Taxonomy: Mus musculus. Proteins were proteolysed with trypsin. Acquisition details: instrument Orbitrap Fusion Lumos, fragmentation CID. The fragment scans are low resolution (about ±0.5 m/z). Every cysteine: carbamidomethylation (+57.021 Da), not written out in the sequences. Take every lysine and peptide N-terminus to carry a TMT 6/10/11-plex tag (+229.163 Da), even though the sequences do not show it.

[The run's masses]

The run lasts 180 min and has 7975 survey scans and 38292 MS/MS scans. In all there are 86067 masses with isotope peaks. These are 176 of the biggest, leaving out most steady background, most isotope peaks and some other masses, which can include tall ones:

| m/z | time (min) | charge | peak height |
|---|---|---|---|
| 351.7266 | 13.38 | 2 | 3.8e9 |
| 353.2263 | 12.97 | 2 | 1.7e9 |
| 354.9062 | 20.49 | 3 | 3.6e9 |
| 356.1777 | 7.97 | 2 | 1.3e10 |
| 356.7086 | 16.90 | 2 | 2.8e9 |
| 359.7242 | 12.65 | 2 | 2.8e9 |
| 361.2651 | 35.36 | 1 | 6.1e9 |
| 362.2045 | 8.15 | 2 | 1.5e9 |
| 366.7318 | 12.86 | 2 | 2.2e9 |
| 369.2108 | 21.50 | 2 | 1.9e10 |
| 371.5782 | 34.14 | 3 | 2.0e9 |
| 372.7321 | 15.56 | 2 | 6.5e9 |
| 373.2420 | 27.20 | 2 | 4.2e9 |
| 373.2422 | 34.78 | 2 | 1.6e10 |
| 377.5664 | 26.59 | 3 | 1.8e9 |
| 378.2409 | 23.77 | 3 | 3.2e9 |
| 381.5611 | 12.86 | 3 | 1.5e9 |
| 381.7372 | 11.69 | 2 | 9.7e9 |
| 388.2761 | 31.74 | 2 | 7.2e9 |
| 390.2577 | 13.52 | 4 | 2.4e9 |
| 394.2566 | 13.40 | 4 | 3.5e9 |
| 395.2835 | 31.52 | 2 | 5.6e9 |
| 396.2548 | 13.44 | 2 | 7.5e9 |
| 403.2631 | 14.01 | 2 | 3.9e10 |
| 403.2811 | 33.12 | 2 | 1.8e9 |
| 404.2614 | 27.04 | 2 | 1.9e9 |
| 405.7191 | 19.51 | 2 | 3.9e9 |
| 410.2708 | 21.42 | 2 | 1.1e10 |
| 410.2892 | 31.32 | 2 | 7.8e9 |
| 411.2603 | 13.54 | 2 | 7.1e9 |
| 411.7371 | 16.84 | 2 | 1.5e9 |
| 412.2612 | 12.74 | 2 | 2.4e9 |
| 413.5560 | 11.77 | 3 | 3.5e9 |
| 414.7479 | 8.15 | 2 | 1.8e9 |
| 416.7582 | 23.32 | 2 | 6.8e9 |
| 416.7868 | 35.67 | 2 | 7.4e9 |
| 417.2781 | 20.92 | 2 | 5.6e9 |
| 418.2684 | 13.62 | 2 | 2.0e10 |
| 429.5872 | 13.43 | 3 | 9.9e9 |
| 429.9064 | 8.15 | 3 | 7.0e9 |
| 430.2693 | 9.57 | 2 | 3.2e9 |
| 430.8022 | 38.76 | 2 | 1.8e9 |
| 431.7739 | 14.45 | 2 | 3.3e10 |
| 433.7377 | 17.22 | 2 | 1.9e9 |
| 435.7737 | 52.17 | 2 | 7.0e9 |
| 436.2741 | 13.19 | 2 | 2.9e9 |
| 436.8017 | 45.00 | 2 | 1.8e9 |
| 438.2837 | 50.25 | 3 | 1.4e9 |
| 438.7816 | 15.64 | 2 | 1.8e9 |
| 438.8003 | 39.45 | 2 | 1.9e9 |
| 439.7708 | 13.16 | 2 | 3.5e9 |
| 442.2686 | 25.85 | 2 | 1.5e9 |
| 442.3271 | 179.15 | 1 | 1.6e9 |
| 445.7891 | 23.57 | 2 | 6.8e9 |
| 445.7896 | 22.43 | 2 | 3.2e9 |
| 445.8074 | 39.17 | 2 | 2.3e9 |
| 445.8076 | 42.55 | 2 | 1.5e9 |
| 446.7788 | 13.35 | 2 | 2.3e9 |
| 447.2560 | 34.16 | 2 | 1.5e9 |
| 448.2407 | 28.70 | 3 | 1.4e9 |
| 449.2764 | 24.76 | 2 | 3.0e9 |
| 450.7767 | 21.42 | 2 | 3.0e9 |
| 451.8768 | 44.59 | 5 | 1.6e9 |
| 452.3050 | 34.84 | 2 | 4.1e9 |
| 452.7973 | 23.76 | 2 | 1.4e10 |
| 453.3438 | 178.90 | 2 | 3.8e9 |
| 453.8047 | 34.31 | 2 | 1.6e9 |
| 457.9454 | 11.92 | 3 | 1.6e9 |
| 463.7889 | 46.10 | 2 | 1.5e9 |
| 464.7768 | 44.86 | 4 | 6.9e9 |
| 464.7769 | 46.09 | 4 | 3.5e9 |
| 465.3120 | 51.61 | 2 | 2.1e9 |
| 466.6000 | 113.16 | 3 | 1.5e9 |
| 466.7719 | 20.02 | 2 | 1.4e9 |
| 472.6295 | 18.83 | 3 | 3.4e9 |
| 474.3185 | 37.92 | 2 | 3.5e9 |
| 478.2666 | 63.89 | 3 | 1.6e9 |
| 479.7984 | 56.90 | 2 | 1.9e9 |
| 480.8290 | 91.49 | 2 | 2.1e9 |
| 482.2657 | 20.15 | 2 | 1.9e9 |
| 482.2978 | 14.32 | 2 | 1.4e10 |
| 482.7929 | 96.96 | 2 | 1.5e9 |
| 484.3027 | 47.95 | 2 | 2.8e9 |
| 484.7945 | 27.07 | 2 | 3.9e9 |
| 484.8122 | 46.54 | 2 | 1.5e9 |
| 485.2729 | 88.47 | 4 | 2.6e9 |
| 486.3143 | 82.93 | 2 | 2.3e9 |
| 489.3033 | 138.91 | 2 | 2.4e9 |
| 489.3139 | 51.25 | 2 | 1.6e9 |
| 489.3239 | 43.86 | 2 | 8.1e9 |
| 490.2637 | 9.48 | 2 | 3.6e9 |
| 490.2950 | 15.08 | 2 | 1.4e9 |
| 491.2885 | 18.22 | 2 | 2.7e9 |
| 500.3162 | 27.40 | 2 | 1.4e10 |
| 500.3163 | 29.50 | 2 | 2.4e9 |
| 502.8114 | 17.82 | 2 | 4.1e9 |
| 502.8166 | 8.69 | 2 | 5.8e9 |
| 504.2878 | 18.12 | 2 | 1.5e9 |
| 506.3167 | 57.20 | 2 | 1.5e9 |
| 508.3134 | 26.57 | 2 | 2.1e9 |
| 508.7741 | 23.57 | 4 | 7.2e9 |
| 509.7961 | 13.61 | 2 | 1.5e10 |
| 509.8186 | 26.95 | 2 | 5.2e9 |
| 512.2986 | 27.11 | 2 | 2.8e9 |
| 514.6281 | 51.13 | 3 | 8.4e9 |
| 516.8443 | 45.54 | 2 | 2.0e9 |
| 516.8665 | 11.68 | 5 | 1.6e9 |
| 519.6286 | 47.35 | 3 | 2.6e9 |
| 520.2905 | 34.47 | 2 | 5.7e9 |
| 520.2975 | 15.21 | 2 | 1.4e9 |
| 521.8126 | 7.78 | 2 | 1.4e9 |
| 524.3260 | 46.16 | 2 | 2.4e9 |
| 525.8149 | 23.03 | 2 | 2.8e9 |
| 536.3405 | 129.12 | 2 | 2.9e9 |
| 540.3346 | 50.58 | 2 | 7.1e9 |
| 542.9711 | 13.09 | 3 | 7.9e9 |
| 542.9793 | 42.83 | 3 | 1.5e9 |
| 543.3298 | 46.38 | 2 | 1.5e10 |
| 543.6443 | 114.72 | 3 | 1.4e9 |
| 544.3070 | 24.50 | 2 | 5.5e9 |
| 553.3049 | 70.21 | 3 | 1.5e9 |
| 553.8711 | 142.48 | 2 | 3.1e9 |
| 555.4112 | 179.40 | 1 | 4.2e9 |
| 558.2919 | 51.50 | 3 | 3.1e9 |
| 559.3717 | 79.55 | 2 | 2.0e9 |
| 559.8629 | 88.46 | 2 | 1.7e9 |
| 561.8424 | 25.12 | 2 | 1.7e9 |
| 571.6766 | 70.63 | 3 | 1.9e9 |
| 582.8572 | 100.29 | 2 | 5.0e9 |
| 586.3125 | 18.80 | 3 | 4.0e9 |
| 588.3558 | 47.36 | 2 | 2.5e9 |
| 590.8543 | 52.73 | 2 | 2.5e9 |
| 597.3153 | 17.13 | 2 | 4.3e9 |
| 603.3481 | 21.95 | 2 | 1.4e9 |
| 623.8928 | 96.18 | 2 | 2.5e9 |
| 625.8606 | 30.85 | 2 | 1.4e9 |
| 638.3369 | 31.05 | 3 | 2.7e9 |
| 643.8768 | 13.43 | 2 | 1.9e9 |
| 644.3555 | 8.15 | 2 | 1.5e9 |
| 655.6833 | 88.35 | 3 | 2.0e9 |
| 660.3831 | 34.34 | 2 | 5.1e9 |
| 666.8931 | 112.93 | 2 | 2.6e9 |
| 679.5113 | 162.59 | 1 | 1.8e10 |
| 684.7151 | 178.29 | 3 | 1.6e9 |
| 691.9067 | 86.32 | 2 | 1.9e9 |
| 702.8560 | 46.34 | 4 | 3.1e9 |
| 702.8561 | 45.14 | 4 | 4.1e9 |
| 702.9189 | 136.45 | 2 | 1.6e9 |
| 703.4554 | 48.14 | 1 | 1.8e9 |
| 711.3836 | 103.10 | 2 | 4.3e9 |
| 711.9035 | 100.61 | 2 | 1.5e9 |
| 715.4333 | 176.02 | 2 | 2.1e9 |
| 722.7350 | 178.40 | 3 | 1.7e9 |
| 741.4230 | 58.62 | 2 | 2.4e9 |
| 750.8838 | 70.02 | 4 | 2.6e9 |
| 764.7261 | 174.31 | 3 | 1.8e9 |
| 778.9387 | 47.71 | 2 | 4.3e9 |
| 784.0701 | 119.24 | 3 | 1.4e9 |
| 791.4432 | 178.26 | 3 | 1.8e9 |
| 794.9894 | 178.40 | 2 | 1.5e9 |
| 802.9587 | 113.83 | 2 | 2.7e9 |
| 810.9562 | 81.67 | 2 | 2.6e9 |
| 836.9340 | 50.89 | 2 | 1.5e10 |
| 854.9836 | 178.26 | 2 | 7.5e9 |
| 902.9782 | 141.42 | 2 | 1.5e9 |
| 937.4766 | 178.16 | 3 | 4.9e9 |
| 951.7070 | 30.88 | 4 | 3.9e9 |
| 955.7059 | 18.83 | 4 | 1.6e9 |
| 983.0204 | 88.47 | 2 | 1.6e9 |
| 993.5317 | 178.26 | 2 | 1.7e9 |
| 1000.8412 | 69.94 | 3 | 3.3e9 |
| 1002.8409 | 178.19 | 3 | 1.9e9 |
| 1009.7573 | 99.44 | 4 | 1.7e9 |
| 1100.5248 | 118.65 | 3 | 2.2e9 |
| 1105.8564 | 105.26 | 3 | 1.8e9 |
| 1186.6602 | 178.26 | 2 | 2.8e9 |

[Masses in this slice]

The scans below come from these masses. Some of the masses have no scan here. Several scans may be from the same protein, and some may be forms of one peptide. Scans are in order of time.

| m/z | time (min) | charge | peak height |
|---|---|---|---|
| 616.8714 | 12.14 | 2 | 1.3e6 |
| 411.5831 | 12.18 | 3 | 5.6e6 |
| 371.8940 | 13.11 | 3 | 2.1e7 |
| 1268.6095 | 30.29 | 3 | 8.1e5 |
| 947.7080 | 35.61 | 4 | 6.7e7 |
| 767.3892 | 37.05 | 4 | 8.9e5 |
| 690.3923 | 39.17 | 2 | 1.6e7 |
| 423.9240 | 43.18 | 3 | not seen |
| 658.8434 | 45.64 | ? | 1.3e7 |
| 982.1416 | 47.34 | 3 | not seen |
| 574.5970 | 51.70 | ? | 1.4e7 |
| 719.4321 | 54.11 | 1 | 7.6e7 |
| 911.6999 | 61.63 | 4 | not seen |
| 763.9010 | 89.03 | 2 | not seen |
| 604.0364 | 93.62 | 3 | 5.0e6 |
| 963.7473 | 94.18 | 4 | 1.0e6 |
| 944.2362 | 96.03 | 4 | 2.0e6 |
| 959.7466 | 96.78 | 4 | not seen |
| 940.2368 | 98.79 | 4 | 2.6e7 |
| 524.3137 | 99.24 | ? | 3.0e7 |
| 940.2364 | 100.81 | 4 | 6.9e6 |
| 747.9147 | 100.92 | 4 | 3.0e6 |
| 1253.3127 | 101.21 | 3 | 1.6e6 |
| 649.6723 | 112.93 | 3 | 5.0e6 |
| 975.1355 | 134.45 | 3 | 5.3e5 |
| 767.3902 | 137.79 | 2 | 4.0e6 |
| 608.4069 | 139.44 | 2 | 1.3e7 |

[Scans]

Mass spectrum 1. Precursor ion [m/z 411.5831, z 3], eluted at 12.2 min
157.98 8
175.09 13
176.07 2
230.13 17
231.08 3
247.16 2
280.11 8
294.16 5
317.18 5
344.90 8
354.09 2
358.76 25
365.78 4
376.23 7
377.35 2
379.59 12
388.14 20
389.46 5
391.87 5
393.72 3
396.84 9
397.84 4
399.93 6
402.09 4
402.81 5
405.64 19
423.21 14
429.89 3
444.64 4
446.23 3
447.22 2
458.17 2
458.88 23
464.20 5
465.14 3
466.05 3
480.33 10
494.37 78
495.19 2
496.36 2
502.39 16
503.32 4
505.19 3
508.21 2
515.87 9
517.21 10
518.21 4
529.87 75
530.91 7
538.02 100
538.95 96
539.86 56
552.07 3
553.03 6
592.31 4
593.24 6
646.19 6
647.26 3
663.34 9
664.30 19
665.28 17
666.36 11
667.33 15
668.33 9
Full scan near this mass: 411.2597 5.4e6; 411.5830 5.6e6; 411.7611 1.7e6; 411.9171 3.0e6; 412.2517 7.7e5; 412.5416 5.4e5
Marked peaks:
175.09,y1
317.18,y3
358.76,b2²⁺
388.14,y4
405.64,p-H2O³⁺
423.21,b3²⁺
458.88,b4²⁺
494.37,b5²⁺
517.21,y5
518.21,y5 iso1
529.87,b6²⁺
646.19,y6
647.26,y6 iso1
Peptide: KEEAAAR
Confidence in the match: high
Protein: E3 ubiquitin-protein ligase ZNF598 (Znf598, Q80YR4)

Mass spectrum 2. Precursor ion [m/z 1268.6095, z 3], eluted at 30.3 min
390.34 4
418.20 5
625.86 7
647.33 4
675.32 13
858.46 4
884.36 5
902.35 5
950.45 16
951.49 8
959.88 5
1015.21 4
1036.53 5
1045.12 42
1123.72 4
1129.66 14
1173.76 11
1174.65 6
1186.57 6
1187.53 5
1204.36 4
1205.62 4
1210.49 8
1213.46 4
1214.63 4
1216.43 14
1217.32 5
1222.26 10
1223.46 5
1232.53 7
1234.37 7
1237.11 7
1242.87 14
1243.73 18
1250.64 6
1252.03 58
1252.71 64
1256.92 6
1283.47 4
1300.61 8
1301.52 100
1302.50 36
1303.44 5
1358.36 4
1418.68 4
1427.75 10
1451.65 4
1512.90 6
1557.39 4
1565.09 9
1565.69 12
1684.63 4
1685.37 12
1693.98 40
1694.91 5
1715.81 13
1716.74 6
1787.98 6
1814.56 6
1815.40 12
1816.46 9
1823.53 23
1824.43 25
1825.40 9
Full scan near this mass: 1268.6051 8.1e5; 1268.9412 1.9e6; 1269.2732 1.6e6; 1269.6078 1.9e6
Marked peaks:
418.20,b2
625.86,y13²⁺
647.33,a5
675.32,b5
858.46,b14²⁺
884.36,b8-H2O
902.35,b8
950.45,y10
951.49,y10 iso1
959.88,y20²⁺
1045.12,y22²⁺
1129.66,y34³⁺
1186.57,b11
1187.53,b11 iso1
1232.53,y13-H2O
1250.64,y13
1252.03,y24²⁺
1283.47,b12-H2O
1300.61,y25-H2O²⁺
1301.52,b12
1302.50,b12 iso1
1427.75,b26²⁺
1451.65,y28²⁺
1512.90,b28²⁺
1565.69,y31²⁺
1693.98,y34²⁺
1715.81,b14
1716.74,b14 iso1
1815.40,b35²⁺
Peptide: GMP[+15.9949]GSP[+15.9949]GGP[+15.9949]GNDGKP[+15.9949]GP[+15.9949]PGSQGESGRP[+15.9949]GPP[+15.9949]GPSGPR
Confidence in the match: very low
Alternative assignments: GM[+15.9949]PGSP[+15.9949]GGP[+15.9949]GNDGKP[+15.9949]GPP[+15.9949]GSQGESGRP[+15.9949]GPP[+15.9949]GPSGPR - very low
These differ only in where the modification sits.
Protein: Collagen alpha-1(III) chain (Col3a1, P08121), if the peptide is right

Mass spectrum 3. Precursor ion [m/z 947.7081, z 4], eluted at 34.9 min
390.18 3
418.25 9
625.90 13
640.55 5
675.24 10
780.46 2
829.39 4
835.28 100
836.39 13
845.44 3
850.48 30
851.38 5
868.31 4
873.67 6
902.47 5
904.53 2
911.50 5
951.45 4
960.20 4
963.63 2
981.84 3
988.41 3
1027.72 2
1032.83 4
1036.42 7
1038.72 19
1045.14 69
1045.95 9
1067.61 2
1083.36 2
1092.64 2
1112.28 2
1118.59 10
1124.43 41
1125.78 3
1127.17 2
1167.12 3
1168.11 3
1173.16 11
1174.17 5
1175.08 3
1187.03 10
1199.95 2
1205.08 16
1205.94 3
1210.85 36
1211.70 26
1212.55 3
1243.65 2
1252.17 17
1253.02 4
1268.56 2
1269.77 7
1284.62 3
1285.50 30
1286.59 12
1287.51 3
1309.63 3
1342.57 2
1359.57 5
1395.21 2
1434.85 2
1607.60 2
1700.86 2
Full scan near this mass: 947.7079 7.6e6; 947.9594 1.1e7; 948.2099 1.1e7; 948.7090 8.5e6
Marked peaks:
390.18,a2
418.25,b2
625.90,y13²⁺
675.24,b5
780.46,y8
835.28,y24³⁺
845.44,b7
850.48,b14²⁺
902.47,b8
960.20,y20²⁺
988.41,y21²⁺
1038.72,y31³⁺
1045.14,y22²⁺
1118.59,y34-H2O³⁺ or y34-NH3³⁺
1124.43,y34³⁺
1173.16,b34³⁺
1205.08,b22²⁺
1252.17,y24²⁺
1268.56,b12-NH3
1269.77,b23²⁺
1285.50,b12
1286.59,b12 iso1
1309.63,y25²⁺
1342.57,b13
1395.21,y27²⁺
Peptide: GMP[+15.9949]GSP[+15.9949]GGPGNDGKP[+15.9949]GPP[+15.9949]GSQGESGRP[+15.9949]GPP[+15.9949]GPSGPR
Confidence in the match: low
Alternative assignments: GMP[+15.9949]GSPGGP[+15.9949]GNDGKP[+15.9949]GPP[+15.9949]GSQGESGRP[+15.9949]GPP[+15.9949]GPSGPR - very low
These differ only in where the modification sits.
Protein: Collagen alpha-1(III) chain (Col3a1, P08121), if the peptide is right

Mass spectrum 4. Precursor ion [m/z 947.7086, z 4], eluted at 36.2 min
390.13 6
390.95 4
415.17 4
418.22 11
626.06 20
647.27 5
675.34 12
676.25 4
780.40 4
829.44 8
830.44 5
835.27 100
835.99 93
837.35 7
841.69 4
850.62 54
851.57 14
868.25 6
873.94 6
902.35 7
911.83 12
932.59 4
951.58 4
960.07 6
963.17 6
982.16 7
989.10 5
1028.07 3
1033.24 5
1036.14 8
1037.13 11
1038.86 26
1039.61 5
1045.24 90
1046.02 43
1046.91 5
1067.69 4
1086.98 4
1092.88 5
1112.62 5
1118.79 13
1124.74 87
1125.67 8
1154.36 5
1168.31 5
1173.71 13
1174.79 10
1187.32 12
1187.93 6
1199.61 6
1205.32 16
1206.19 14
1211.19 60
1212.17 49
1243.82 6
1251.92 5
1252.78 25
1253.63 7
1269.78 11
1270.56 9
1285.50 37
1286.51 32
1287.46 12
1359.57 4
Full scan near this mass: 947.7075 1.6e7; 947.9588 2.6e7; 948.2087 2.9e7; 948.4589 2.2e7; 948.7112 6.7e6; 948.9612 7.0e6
Marked peaks:
418.22,b2
626.06,y13²⁺
675.34,b5
676.25,b5 iso1
780.40,y8
829.44,b7
830.44,b7 iso1
835.27,y24³⁺
837.35,y9
850.62,b14²⁺
911.83,y19²⁺ or y26³⁺
960.07,y20²⁺
1038.86,y31³⁺
1045.24,y22²⁺
1112.62,b20²⁺
1205.32,b22²⁺
1269.78,b23²⁺
1285.50,b12
1286.51,b12 iso1
Peptide: GMP[+15.9949]GSPGGP[+15.9949]GNDGKP[+15.9949]GPP[+15.9949]GSQGESGRP[+15.9949]GPP[+15.9949]GPSGPR
Confidence in the match: very low
Alternative assignments: GMP[+15.9949]GSP[+15.9949]GGPGNDGKP[+15.9949]GPP[+15.9949]GSQGESGRP[+15.9949]GPP[+15.9949]GPSGPR - very low; GMP[+15.9949]GSP[+15.9949]GGP[+15.9949]GNDGKPGPP[+15.9949]GSQGESGRP[+15.9949]GPP[+15.9949]GPSGPR - very low
These differ only in where the modification sits.
Protein: Collagen alpha-1(III) chain (Col3a1, P08121), if the peptide is right

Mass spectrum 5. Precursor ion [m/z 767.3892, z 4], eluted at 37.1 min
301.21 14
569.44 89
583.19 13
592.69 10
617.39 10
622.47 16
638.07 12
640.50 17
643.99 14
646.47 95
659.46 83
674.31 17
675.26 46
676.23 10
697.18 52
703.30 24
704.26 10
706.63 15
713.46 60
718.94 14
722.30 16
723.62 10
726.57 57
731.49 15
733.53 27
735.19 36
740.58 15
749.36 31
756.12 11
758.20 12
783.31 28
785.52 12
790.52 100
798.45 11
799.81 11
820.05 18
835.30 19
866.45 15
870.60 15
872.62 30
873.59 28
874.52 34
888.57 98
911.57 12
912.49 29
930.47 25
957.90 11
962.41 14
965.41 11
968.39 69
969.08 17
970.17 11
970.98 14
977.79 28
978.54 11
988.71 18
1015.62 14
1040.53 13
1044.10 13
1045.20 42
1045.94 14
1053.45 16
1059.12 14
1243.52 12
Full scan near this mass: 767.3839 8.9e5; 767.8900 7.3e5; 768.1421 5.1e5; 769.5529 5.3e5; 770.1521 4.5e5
Marked peaks:
569.44,y10²⁺
617.39,y4
622.47,b11²⁺
646.47,y12²⁺
674.31,y5
735.19,b14²⁺
799.81,y15²⁺
820.05,b16²⁺
835.30,y16²⁺
870.60,y7
888.57,b17²⁺
912.49,y18²⁺
965.41,b19²⁺
1040.53,y9
1243.52,b11
Peptide: GDRGENGSP[+15.9949]GAPGAP[+15.9949]GHPGPP[+15.9949]GPVGPSGK
Confidence in the match: very low
Protein: Collagen alpha-1(III) chain (Col3a1, P08121), if the peptide is right

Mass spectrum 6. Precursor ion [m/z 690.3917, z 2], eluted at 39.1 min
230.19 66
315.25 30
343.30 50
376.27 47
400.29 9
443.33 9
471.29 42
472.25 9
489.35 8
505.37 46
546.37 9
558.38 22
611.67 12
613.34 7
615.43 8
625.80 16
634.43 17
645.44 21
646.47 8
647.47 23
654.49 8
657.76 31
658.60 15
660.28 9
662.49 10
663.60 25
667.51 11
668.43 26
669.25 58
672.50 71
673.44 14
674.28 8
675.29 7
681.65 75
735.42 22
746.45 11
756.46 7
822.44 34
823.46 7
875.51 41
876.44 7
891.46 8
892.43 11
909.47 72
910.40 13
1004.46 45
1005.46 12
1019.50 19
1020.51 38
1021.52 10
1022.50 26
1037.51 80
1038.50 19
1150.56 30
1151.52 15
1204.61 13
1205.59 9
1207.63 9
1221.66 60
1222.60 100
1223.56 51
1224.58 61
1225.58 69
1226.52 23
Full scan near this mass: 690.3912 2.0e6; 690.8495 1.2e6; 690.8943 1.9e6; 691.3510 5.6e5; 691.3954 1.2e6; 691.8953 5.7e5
Marked peaks:
315.25,a1
343.30,b1
376.27,y1
443.33,a2
471.29,b2
472.25,b2 iso1
505.37,y2
558.38,b3
634.43,y3
645.44,b4
646.47,b4 iso1
681.65,p-H2O²⁺
735.42,y4
746.45,b5
822.44,y5
823.46,y5 iso1
875.51,b6
876.44,b6 iso1
891.46,y6-H2O
892.43,y6-NH3
909.47,y6
910.40,y6 iso1
1004.46,b7
1005.46,b7 iso1
1019.50,y7-H2O
1037.51,y7
1038.50,y7 iso1
Peptide: IQSSTEEK
Confidence in the match: high
Protein: Sideroflexin-4 (Sfxn4, Q925N1)

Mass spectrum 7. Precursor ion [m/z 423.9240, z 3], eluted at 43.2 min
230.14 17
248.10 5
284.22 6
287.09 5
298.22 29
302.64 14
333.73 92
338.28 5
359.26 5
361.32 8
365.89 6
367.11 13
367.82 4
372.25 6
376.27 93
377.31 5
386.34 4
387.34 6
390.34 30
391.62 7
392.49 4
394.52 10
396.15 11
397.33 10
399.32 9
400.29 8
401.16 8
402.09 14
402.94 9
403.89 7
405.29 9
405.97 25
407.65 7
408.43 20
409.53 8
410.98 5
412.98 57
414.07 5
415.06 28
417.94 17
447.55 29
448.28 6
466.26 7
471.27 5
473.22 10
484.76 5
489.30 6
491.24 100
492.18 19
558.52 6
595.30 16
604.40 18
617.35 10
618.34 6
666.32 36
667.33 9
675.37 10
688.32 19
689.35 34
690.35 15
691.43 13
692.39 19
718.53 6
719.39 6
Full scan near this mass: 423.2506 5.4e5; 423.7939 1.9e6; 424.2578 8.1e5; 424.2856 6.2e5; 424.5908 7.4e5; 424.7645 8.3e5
Marked peaks:
298.22,b3²⁺
302.64,y3²⁺
333.73,b4²⁺
338.28,y4²⁺
367.11,b1
376.27,y1
377.31,y1 iso1
390.34,b5²⁺
417.94,p-H2O³⁺
466.26,b2
473.22,y2-H2O
491.24,y2
492.18,y2 iso1
595.30,b3
604.40,y3
666.32,b4
667.33,b4 iso1
675.37,y4
Peptide: HVEAIDK
Confidence in the match: high
Protein: Leucine-rich repeat-containing protein 1 (Lrrc1, Q80VQ1)

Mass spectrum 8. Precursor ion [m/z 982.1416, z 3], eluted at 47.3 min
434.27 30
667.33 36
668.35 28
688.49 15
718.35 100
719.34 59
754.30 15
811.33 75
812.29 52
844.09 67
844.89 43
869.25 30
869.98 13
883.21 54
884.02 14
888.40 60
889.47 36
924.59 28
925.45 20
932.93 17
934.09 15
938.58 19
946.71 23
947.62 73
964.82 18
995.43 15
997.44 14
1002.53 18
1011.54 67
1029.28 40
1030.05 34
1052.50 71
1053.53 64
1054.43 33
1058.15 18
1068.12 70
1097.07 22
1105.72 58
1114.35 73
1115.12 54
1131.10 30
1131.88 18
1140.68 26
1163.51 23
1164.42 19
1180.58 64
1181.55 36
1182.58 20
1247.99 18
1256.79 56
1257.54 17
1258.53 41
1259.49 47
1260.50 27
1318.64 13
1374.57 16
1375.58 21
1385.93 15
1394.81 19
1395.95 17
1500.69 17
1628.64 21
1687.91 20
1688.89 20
Marked peaks:
434.27,b2
667.33,y7
718.35,b5
719.34,b5 iso1
754.30,y8
811.33,y9
844.09,y19²⁺
883.21,b17²⁺
888.40,b7
889.47,b7 iso1
924.59,y10
925.45,y10 iso1
946.71,b18²⁺
995.43,y11
1029.28,y23²⁺
1052.50,y12
1114.35,y25²⁺ or b9
1163.51,y13-NH3
1164.42,y13-NH3 iso1
1180.58,y13
1181.55,y13 iso1
1258.53,b11
1374.57,y15
1385.93,b29²⁺
Peptide: GFP[+15.9949]GNP[+15.9949]GP[+15.9949]P[+15.9949]GSP[+15.9949]GAAGHQGAIGSP[+15.9949]GPAGPR
Confidence in the match: very low
Protein: Collagen alpha-1(III) chain (Col3a1, P08121), if the peptide is right

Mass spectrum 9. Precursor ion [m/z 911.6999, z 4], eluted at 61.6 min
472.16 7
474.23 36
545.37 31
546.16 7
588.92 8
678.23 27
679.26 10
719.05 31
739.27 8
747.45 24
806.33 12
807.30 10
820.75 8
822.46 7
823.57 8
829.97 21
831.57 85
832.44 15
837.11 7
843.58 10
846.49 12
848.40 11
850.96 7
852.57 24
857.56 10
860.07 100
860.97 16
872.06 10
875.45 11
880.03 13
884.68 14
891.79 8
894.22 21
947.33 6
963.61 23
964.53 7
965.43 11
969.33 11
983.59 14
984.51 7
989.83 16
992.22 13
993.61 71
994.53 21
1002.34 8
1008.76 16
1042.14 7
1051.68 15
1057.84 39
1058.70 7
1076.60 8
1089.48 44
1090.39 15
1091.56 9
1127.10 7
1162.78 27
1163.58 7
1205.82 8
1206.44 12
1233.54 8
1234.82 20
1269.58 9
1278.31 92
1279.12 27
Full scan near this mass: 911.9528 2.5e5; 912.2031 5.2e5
Marked peaks:
472.16,b4
474.23,y4
545.37,y10²⁺
588.92,y11²⁺
678.23,y6
679.26,y6 iso1
719.05,b12²⁺
739.27,b7
747.45,b13²⁺
806.33,y7
829.97,y17²⁺
831.57,b15²⁺
860.07,b16²⁺
947.33,b9-H2O
963.61,y20²⁺
965.43,b9
969.33,y29³⁺
992.22,y21²⁺
993.61,b19²⁺
1042.14,b20²⁺
1089.48,y10
1090.39,y10 iso1
1127.10,b22²⁺
1162.78,b23²⁺
1206.44,b24²⁺
1233.54,y12
1234.82,b25²⁺
1278.31,b26²⁺
Peptide: GGAGPP[+15.9949]GPEGGKGPAGPP[+15.9949]GPP[+15.9949]GASGSP[+15.9949]GLQGM[+15.9949]P[+15.9949]GER
Confidence in the match: very low
Protein: Collagen alpha-1(III) chain (Col3a1, P08121), if the peptide is right

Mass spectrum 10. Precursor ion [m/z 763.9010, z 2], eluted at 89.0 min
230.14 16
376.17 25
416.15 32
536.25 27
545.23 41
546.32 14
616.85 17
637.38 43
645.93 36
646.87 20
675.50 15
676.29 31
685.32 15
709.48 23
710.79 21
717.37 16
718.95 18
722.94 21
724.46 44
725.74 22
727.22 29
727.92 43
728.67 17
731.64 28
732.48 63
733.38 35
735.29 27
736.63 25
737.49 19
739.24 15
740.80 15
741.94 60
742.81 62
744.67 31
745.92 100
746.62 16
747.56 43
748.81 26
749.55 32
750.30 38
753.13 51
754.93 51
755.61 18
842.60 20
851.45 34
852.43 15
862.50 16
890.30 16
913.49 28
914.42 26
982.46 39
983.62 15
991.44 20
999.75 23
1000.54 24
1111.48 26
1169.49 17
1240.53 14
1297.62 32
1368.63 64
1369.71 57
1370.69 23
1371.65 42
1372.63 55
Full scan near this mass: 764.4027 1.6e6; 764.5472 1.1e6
Marked peaks:
376.17,y1
416.15,b2
536.25,y2
545.23,b3
546.32,b3 iso1
637.38,y3
676.29,b4
750.30,y4
754.93,p-H2O²⁺
851.45,y5
852.43,y5 iso1
890.30,b6
982.46,y6
983.62,y6 iso1
991.44,b7
1111.48,y7
1240.53,y8
Peptide: GEEMTLTCK
Confidence in the match: high
Protein: Neural cell adhesion molecule 2 (Ncam2, O35136)

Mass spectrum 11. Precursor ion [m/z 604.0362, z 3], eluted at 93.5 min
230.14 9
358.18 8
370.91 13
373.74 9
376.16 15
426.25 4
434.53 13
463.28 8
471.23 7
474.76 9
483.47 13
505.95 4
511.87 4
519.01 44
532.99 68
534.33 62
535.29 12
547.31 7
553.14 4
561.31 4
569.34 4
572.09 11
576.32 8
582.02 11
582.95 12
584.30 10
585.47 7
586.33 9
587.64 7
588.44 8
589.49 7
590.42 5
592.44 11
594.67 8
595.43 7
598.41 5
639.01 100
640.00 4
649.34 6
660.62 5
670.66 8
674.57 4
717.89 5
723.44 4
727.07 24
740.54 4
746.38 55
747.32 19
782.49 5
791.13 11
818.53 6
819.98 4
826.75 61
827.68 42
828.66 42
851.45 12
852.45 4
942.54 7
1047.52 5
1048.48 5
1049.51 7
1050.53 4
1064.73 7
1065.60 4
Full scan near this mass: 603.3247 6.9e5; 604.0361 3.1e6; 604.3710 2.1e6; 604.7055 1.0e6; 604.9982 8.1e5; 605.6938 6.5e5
Marked peaks:
370.91,b4²⁺
373.74,y5²⁺
376.16,y1
463.28,y2
471.23,b2
474.76,b6-NH3²⁺ or b6-H2O²⁺
483.47,b6²⁺
532.99,b7²⁺
534.33,y3
535.29,y3 iso1
584.30,b3
639.01,b9²⁺
649.34,y4
670.66,y10²⁺
674.57,b10²⁺
723.44,b4-NH3
727.07,y11²⁺
740.54,b4
746.38,y5
747.32,y5 iso1
851.45,b5-NH3
852.45,b5-NH3 iso1
942.54,y7
1064.73,b7
1065.60,b7 iso1
Peptide: QLLRQPVPDASK
Confidence in the match: high
Protein: Isoform 2 of PDZ and LIM domain protein 7 (Pdlim7, Q3TJD7-2) (or a close relative)

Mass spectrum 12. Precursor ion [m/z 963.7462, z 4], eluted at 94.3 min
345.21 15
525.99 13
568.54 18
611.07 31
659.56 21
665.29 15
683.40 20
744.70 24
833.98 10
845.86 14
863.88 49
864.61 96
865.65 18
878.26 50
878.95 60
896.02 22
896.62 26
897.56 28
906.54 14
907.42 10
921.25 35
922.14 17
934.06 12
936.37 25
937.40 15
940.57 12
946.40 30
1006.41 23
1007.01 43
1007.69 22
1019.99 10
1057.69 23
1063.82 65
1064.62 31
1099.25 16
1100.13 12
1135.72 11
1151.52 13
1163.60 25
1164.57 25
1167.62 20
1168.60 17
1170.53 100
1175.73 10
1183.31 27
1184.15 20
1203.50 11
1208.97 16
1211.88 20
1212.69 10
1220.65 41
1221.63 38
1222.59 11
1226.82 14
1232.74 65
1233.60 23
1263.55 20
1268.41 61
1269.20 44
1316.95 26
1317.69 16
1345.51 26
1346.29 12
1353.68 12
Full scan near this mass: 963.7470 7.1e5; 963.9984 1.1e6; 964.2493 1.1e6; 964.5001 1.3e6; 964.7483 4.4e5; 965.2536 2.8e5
Marked peaks: nothing assigned
Peptide: unassigned

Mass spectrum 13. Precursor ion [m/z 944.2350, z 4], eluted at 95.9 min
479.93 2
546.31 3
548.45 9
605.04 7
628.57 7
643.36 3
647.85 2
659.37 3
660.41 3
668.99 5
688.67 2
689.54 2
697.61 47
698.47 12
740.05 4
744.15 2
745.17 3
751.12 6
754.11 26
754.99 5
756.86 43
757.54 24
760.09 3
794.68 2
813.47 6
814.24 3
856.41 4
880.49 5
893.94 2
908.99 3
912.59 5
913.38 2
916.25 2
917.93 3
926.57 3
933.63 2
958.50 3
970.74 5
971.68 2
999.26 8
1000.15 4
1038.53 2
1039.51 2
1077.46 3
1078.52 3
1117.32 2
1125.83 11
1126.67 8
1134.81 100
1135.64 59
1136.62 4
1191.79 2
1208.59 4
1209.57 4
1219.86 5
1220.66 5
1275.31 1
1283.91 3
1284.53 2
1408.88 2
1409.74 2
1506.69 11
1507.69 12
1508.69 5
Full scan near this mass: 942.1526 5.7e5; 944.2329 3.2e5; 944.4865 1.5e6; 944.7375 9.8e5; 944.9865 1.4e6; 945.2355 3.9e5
Marked peaks:
548.45,b10²⁺
643.36,b5
659.37,y4
697.61,b13²⁺
744.15,y10²⁺
754.11,b14²⁺
756.86,y19³⁺
813.47,b7
958.50,y7
970.74,y15²⁺
999.26,y16²⁺
1038.53,b9
1125.83,y19-H2O²⁺
1134.81,y19²⁺
1208.59,b11
1219.86,y21²⁺
1283.91,y22²⁺
1506.69,b14
1507.69,b14 iso1
Peptide: GDSGPP[+15.9949]GPQGLQGIP[+15.9949]GTGGPP[+15.9949]GENGKP[+15.9949]GEP[+15.9949]GP[+15.9949]K
Confidence in the match: medium
Protein: Collagen alpha-1(III) chain (Col3a1, P08121), if the peptide is right

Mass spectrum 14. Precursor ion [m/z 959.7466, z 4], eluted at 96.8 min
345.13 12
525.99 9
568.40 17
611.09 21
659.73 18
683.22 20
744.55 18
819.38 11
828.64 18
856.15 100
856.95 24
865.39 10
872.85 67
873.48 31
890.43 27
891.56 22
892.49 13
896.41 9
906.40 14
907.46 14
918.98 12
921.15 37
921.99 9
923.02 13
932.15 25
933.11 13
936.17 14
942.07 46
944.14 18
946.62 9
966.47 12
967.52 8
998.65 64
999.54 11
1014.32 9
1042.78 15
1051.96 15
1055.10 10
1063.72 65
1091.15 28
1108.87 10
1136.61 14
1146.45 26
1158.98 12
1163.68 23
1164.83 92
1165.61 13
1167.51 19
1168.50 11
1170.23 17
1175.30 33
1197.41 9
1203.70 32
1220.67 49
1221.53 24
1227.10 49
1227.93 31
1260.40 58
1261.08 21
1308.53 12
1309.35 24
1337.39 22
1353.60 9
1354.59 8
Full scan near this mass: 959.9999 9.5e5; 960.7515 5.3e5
Marked peaks: nothing assigned
Peptide: no confident match

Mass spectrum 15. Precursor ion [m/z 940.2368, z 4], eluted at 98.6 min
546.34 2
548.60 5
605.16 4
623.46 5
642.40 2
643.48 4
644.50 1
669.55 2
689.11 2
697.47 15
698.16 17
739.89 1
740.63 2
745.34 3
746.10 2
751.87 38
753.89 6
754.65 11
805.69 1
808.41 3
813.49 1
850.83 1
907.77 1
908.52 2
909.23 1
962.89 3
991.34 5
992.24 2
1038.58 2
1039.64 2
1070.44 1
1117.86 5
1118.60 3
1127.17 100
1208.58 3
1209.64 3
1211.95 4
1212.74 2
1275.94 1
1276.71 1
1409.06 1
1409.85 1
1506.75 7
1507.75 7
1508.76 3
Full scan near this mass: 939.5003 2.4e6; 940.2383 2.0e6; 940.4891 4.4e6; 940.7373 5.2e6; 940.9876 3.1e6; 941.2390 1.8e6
Marked peaks:
697.47,b13²⁺
751.87,y19³⁺
808.41,y21³⁺
991.34,y16²⁺
1208.58,b11
1209.64,b11 iso1
1211.95,y21²⁺
1506.75,b14
1507.75,b14 iso1
Peptide: GDSGPP[+15.9949]GPQGLQGIP[+15.9949]GTGGPP[+15.9949]GENGKP[+15.9949]GEP[+15.9949]GPK
Confidence in the match: very low
Alternative assignments: GDSGPP[+15.9949]GPQGLQGIP[+15.9949]GTGGP[+15.9949]P[+15.9949]GENGKPGEP[+15.9949]GPK - very low
These differ only in where the modification sits.
Protein: Collagen alpha-1(III) chain (Col3a1, P08121), if the peptide is right

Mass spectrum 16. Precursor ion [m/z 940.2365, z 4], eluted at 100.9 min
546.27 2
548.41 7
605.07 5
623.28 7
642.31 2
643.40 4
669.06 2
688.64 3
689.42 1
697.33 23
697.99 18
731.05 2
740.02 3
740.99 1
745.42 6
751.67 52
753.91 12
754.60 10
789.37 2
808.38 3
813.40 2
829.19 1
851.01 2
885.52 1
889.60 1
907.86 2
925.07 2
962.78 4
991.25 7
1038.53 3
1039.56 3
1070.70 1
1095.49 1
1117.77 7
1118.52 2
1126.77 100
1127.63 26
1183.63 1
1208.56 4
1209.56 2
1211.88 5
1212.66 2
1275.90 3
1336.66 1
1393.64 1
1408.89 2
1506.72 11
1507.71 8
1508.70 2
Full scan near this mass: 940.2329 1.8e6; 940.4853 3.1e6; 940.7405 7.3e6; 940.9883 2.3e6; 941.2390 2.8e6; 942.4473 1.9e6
Marked peaks:
546.27,b4
697.33,b13²⁺
751.67,y19³⁺
753.91,b14²⁺
813.40,b7
991.25,y16²⁺
1038.53,b9
1095.49,b10
1117.77,y19-H2O²⁺
1126.77,y19²⁺
1208.56,b11
1209.56,b11 iso1
1211.88,y21²⁺
1275.90,y22²⁺
1336.66,b12
1408.89,b26²⁺
1506.72,b14
1507.71,b14 iso1
Peptide: GDSGPP[+15.9949]GPQGLQGIP[+15.9949]GTGGPP[+15.9949]GENGKP[+15.9949]GEP[+15.9949]GPK
Confidence in the match: very low
Protein: Collagen alpha-1(III) chain (Col3a1, P08121), if the peptide is right

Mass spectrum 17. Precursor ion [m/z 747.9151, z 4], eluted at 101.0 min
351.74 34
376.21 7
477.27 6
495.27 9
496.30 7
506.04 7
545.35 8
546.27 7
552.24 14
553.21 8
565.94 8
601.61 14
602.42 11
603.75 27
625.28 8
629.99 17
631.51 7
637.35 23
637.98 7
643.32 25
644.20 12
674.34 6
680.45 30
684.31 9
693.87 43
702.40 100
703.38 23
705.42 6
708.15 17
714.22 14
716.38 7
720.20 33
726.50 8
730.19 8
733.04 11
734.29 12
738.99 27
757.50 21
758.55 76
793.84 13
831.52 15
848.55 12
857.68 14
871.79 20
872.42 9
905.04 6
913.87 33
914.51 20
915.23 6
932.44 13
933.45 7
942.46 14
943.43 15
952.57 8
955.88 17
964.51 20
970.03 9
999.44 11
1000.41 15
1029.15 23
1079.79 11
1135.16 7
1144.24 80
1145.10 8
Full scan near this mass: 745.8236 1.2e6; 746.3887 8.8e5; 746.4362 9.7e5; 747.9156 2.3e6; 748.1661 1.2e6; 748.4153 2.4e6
Marked peaks:
351.74,y4²⁺
376.21,y1
477.27,y2
629.99,b8²⁺
693.87,b9²⁺
702.40,y4
703.38,y4 iso1
716.38,b2
758.55,b10²⁺
831.52,y5
848.55,b12-H2O²⁺
857.68,b12²⁺
905.04,b13-H2O²⁺
913.87,b13²⁺
932.44,y6
933.45,y6 iso1
964.51,b14²⁺
1029.15,b15²⁺
1079.79,b16²⁺
1135.16,b17-H2O²⁺
1144.24,b17²⁺
Peptide: KETSAPSVQEPTLTETEPQTK
Confidence in the match: high
Protein: Microtubule-associated protein 2 (Map2, P20357)

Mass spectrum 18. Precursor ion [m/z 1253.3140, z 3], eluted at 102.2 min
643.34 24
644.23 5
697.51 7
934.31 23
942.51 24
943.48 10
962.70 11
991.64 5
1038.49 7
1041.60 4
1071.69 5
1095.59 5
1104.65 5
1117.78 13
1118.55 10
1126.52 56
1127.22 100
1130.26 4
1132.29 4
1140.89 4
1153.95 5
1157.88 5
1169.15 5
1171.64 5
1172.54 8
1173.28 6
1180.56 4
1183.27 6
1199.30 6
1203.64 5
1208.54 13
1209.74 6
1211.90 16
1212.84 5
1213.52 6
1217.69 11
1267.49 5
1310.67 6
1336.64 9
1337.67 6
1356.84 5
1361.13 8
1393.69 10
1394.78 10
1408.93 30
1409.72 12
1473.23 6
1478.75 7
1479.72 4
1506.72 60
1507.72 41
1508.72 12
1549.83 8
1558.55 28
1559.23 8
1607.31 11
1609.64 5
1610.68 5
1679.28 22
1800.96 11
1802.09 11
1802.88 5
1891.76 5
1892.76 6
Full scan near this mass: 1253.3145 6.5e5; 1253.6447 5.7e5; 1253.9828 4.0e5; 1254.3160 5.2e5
Marked peaks:
643.34,y4 or b5
934.31,y14²⁺
942.51,y7
943.48,y7 iso1
962.70,y15²⁺
1038.49,b9
1041.60,y17²⁺
1095.59,b10
1117.78,y19-H2O²⁺
1126.52,y19²⁺
1180.56,a11
1183.27,y20²⁺
1208.54,b11
1209.74,b11 iso1
1211.90,y21²⁺
1336.64,b12
1337.67,b12 iso1
1356.84,y9
1361.13,y24²⁺
1393.69,b13
1394.78,b13 iso1
1408.93,b26²⁺
1473.23,y26²⁺
1478.75,a14
1506.72,b14
1507.72,b14 iso1
1558.55,y28²⁺ or b29²⁺
1607.31,y29²⁺
1679.28,y31²⁺
1891.76,b19
1892.76,b19 iso1
Peptide: GDSGPP[+15.9949]GPQGLQGIP[+15.9949]GTGGPP[+15.9949]GENGKP[+15.9949]GEP[+15.9949]GPK
Confidence in the match: low
Alternative assignments: GDSGP[+15.9949]PGPQGLQGIP[+15.9949]GTGGPP[+15.9949]GENGKP[+15.9949]GEP[+15.9949]GPK - very low
These differ only in where the modification sits.
Protein: Collagen alpha-1(III) chain (Col3a1, P08121), if the peptide is right

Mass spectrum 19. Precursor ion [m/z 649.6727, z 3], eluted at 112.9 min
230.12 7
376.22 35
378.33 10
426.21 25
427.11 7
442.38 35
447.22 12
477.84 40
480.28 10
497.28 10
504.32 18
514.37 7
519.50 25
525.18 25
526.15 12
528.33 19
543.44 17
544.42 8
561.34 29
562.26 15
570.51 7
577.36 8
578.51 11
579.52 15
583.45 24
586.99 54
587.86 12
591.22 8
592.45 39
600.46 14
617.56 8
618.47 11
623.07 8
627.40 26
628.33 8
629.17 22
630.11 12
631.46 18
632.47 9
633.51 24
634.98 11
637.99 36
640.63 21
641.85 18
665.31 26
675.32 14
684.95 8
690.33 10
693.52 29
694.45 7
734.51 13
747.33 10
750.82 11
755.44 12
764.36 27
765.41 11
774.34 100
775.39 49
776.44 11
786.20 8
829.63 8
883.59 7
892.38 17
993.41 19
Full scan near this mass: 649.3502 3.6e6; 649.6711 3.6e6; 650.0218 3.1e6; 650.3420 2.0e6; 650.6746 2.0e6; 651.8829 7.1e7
Marked peaks:
378.33,b4²⁺
442.38,b5²⁺
477.84,b6²⁺
480.28,y3
497.28,y8²⁺
514.37,b2
519.50,b7-H2O²⁺
528.33,b7²⁺
583.45,b8-H2O²⁺
592.45,b8²⁺
627.40,b3
628.33,b3 iso1
665.31,y5
734.51,b11²⁺
747.33,y6-NH3
755.44,b4
764.36,y6
765.41,y6 iso1
829.63,b12²⁺
883.59,b5
892.38,y7
993.41,y8
Peptide: HFLQQATQVNAW[+3.9949]DR
Confidence in the match: fairly high
Protein: Nuclear pore glycoprotein p62 (Nup62, Q63850)

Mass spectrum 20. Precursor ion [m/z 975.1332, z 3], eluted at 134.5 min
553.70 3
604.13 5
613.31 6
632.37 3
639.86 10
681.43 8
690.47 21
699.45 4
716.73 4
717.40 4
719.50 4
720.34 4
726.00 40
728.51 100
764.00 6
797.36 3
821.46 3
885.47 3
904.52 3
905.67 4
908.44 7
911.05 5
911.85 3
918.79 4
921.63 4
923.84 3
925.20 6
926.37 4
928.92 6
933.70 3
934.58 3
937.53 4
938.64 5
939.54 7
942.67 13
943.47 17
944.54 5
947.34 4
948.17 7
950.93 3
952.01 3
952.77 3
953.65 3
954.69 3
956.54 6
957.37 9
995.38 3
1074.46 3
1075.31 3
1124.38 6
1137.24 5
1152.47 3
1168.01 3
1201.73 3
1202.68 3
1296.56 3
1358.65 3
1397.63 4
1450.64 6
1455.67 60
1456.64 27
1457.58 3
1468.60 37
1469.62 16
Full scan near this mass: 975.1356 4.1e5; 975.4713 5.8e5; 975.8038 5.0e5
Marked peaks:
632.37,y6
639.86,b11-H2O²⁺
690.47,b12-H2O²⁺
720.34,b5
726.00,b13-H2O²⁺
728.51,y14²⁺
764.00,y15²⁺
821.46,b6
885.47,y9
908.44,b7
942.67,y10
995.38,b8
1124.38,b9
1296.56,b11
1358.65,y13
1397.63,b12
1455.67,y14
1456.64,y14 iso1
1468.60,b13
1469.62,b13 iso1
Peptide: M[+15.9949]ASGQTSSETATAPPW[+3.9949]EGGPVLSAADR
Confidence in the match: very low
Protein: WASH complex subunit 2 (Washc2, Q6PGL7), if the peptide is right

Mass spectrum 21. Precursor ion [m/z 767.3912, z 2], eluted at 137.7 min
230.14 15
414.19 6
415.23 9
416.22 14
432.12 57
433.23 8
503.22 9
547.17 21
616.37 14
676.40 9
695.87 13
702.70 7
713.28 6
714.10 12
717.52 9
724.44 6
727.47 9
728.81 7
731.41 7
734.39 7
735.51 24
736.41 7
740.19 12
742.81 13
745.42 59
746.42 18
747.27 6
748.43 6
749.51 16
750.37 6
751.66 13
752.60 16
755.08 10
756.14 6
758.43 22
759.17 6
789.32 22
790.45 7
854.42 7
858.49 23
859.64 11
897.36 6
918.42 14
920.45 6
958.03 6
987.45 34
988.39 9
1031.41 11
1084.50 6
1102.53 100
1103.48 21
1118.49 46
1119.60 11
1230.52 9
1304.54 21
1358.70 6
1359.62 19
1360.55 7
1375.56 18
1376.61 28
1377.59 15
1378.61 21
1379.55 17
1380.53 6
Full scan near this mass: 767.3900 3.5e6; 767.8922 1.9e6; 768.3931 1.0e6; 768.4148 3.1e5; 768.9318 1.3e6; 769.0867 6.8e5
Marked peaks:
414.19,y3-H2O
415.23,y3-NH3
416.22,b1
432.12,y3
433.23,y3 iso1
503.22,b2
547.17,y4
616.37,b3
676.40,y5
727.47,b4-H2O
745.42,b4
746.42,b4 iso1
758.43,p-H2O²⁺
789.32,y6
790.45,y6 iso1
858.49,b5
859.64,b5 iso1
918.42,y7
987.45,b6
988.39,b6 iso1
1031.41,y8
1084.50,b7-H2O
1102.53,b7
1103.48,b7 iso1
1118.49,y9
1119.60,y9 iso1
1230.52,b8
1359.62,b9
1360.55,b9 iso1
Peptide: WSLELEDQER
Confidence in the match: high
Protein: Nuclear pore glycoprotein p62 (Nup62, Q63850)

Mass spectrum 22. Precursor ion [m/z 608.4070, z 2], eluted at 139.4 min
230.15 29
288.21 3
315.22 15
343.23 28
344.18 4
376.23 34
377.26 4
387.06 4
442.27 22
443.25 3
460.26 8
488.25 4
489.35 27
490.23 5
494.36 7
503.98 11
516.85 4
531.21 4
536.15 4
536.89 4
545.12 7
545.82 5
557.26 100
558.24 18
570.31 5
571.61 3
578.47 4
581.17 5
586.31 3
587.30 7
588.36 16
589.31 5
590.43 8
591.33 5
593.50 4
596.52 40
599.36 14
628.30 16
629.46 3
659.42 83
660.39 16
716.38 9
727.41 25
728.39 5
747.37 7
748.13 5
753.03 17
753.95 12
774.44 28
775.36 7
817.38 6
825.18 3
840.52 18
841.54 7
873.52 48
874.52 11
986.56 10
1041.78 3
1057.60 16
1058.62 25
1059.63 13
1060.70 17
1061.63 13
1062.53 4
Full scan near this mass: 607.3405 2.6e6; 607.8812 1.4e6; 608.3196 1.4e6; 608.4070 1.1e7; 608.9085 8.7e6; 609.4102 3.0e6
Marked peaks:
315.22,a1
343.23,b1
376.23,y1
377.26,y1 iso1
442.27,b2
443.25,b2 iso1
489.35,y2
490.23,y2 iso1
557.26,b3
558.24,b3 iso1
570.31,y3-H2O
588.36,y3
589.31,y3 iso1
599.36,p-H2O²⁺
628.30,b4
629.46,b4 iso1
659.42,y4
660.39,y4 iso1
727.41,b5
728.39,b5 iso1
774.44,y5
775.36,y5 iso1
840.52,b6
841.54,b6 iso1
873.52,y6
874.52,y6 iso1
Peptide: IVDAVIK
Confidence in the match: high
Protein: SWI/SNF-related matrix-associated actin-dependent regulator of chromatin subfamily A member 4 (Smarca4, Q3TKT4)

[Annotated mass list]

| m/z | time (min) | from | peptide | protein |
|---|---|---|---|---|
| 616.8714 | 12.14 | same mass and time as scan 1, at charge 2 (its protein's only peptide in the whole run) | KEEAAAR | Znf598 (rests on one peptide) |
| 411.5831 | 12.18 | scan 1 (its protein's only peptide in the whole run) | KEEAAAR | Znf598 (rests on one peptide) |
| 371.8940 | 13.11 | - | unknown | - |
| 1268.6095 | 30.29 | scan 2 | GMP[+15.9949]GSP[+15.9949]GGP[+15.9949]GNDGKP[+15.9949]GP[+15.9949]PGSQGESGRP[+15.9949]GPP[+15.9949]GPSGPR (only a guess) | Col3a1, if the peptide is right |
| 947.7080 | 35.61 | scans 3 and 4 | GMP[+15.9949]GSP[+15.9949]GGPGNDGKP[+15.9949]GPP[+15.9949]GSQGESGRP[+15.9949]GPP[+15.9949]GPSGPR (uncertain) | Col3a1, if the peptide is right |
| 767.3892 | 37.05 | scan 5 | GDRGENGSP[+15.9949]GAPGAP[+15.9949]GHPGPP[+15.9949]GPVGPSGK (only a guess) | Col3a1, if the peptide is right |
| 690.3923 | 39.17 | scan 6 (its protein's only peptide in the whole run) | IQSSTEEK | Sfxn4 (rests on one peptide) |
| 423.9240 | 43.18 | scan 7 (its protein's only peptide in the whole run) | HVEAIDK | Lrrc1 (rests on one peptide) |
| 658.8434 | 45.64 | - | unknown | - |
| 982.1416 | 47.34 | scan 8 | GFP[+15.9949]GNP[+15.9949]GP[+15.9949]P[+15.9949]GSP[+15.9949]GAAGHQGAIGSP[+15.9949]GPAGPR (only a guess) | Col3a1, if the peptide is right |
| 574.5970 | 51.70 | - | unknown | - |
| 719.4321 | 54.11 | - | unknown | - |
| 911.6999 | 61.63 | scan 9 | GGAGPP[+15.9949]GPEGGKGPAGPP[+15.9949]GPP[+15.9949]GASGSP[+15.9949]GLQGM[+15.9949]P[+15.9949]GER (only a guess) | Col3a1, if the peptide is right |
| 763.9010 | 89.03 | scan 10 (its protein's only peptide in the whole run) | GEEMTLTCK | Ncam2 (rests on one peptide) |
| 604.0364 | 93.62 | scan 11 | QLLRQPVPDASK | Pdlim7 (or a close relative) |
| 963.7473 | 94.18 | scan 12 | unknown | - |
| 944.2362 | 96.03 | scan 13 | GDSGPP[+15.9949]GPQGLQGIP[+15.9949]GTGGPP[+15.9949]GENGKP[+15.9949]GEP[+15.9949]GP[+15.9949]K (uncertain) | Col3a1, if the peptide is right |
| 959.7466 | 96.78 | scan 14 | unknown | - |
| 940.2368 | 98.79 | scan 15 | GDSGPP[+15.9949]GPQGLQGIP[+15.9949]GTGGPP[+15.9949]GENGKP[+15.9949]GEP[+15.9949]GPK (only a guess) | Col3a1, if the peptide is right |
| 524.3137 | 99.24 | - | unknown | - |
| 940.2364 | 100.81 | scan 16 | GDSGPP[+15.9949]GPQGLQGIP[+15.9949]GTGGPP[+15.9949]GENGKP[+15.9949]GEP[+15.9949]GPK (only a guess) | Col3a1, if the peptide is right |
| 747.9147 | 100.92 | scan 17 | KETSAPSVQEPTLTETEPQTK | Map2 |
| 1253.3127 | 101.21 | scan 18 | GDSGPP[+15.9949]GPQGLQGIP[+15.9949]GTGGPP[+15.9949]GENGKP[+15.9949]GEP[+15.9949]GPK (uncertain) | Col3a1, if the peptide is right |
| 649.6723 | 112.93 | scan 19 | HFLQQATQVNAW[+3.9949]DR | Nup62 |
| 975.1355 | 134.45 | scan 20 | M[+15.9949]ASGQTSSETATAPPW[+3.9949]EGGPVLSAADR (only a guess) | Washc2, if the peptide is right |
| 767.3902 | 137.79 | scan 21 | WSLELEDQER | Nup62 |
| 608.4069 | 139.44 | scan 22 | IVDAVIK | Smarca4 |

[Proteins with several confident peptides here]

- Scans 19 and 21: 2 peptides of Nuclear pore glycoprotein p62 (Nup62, Q63850). These scans cover residues 344-367 of its 526 residues.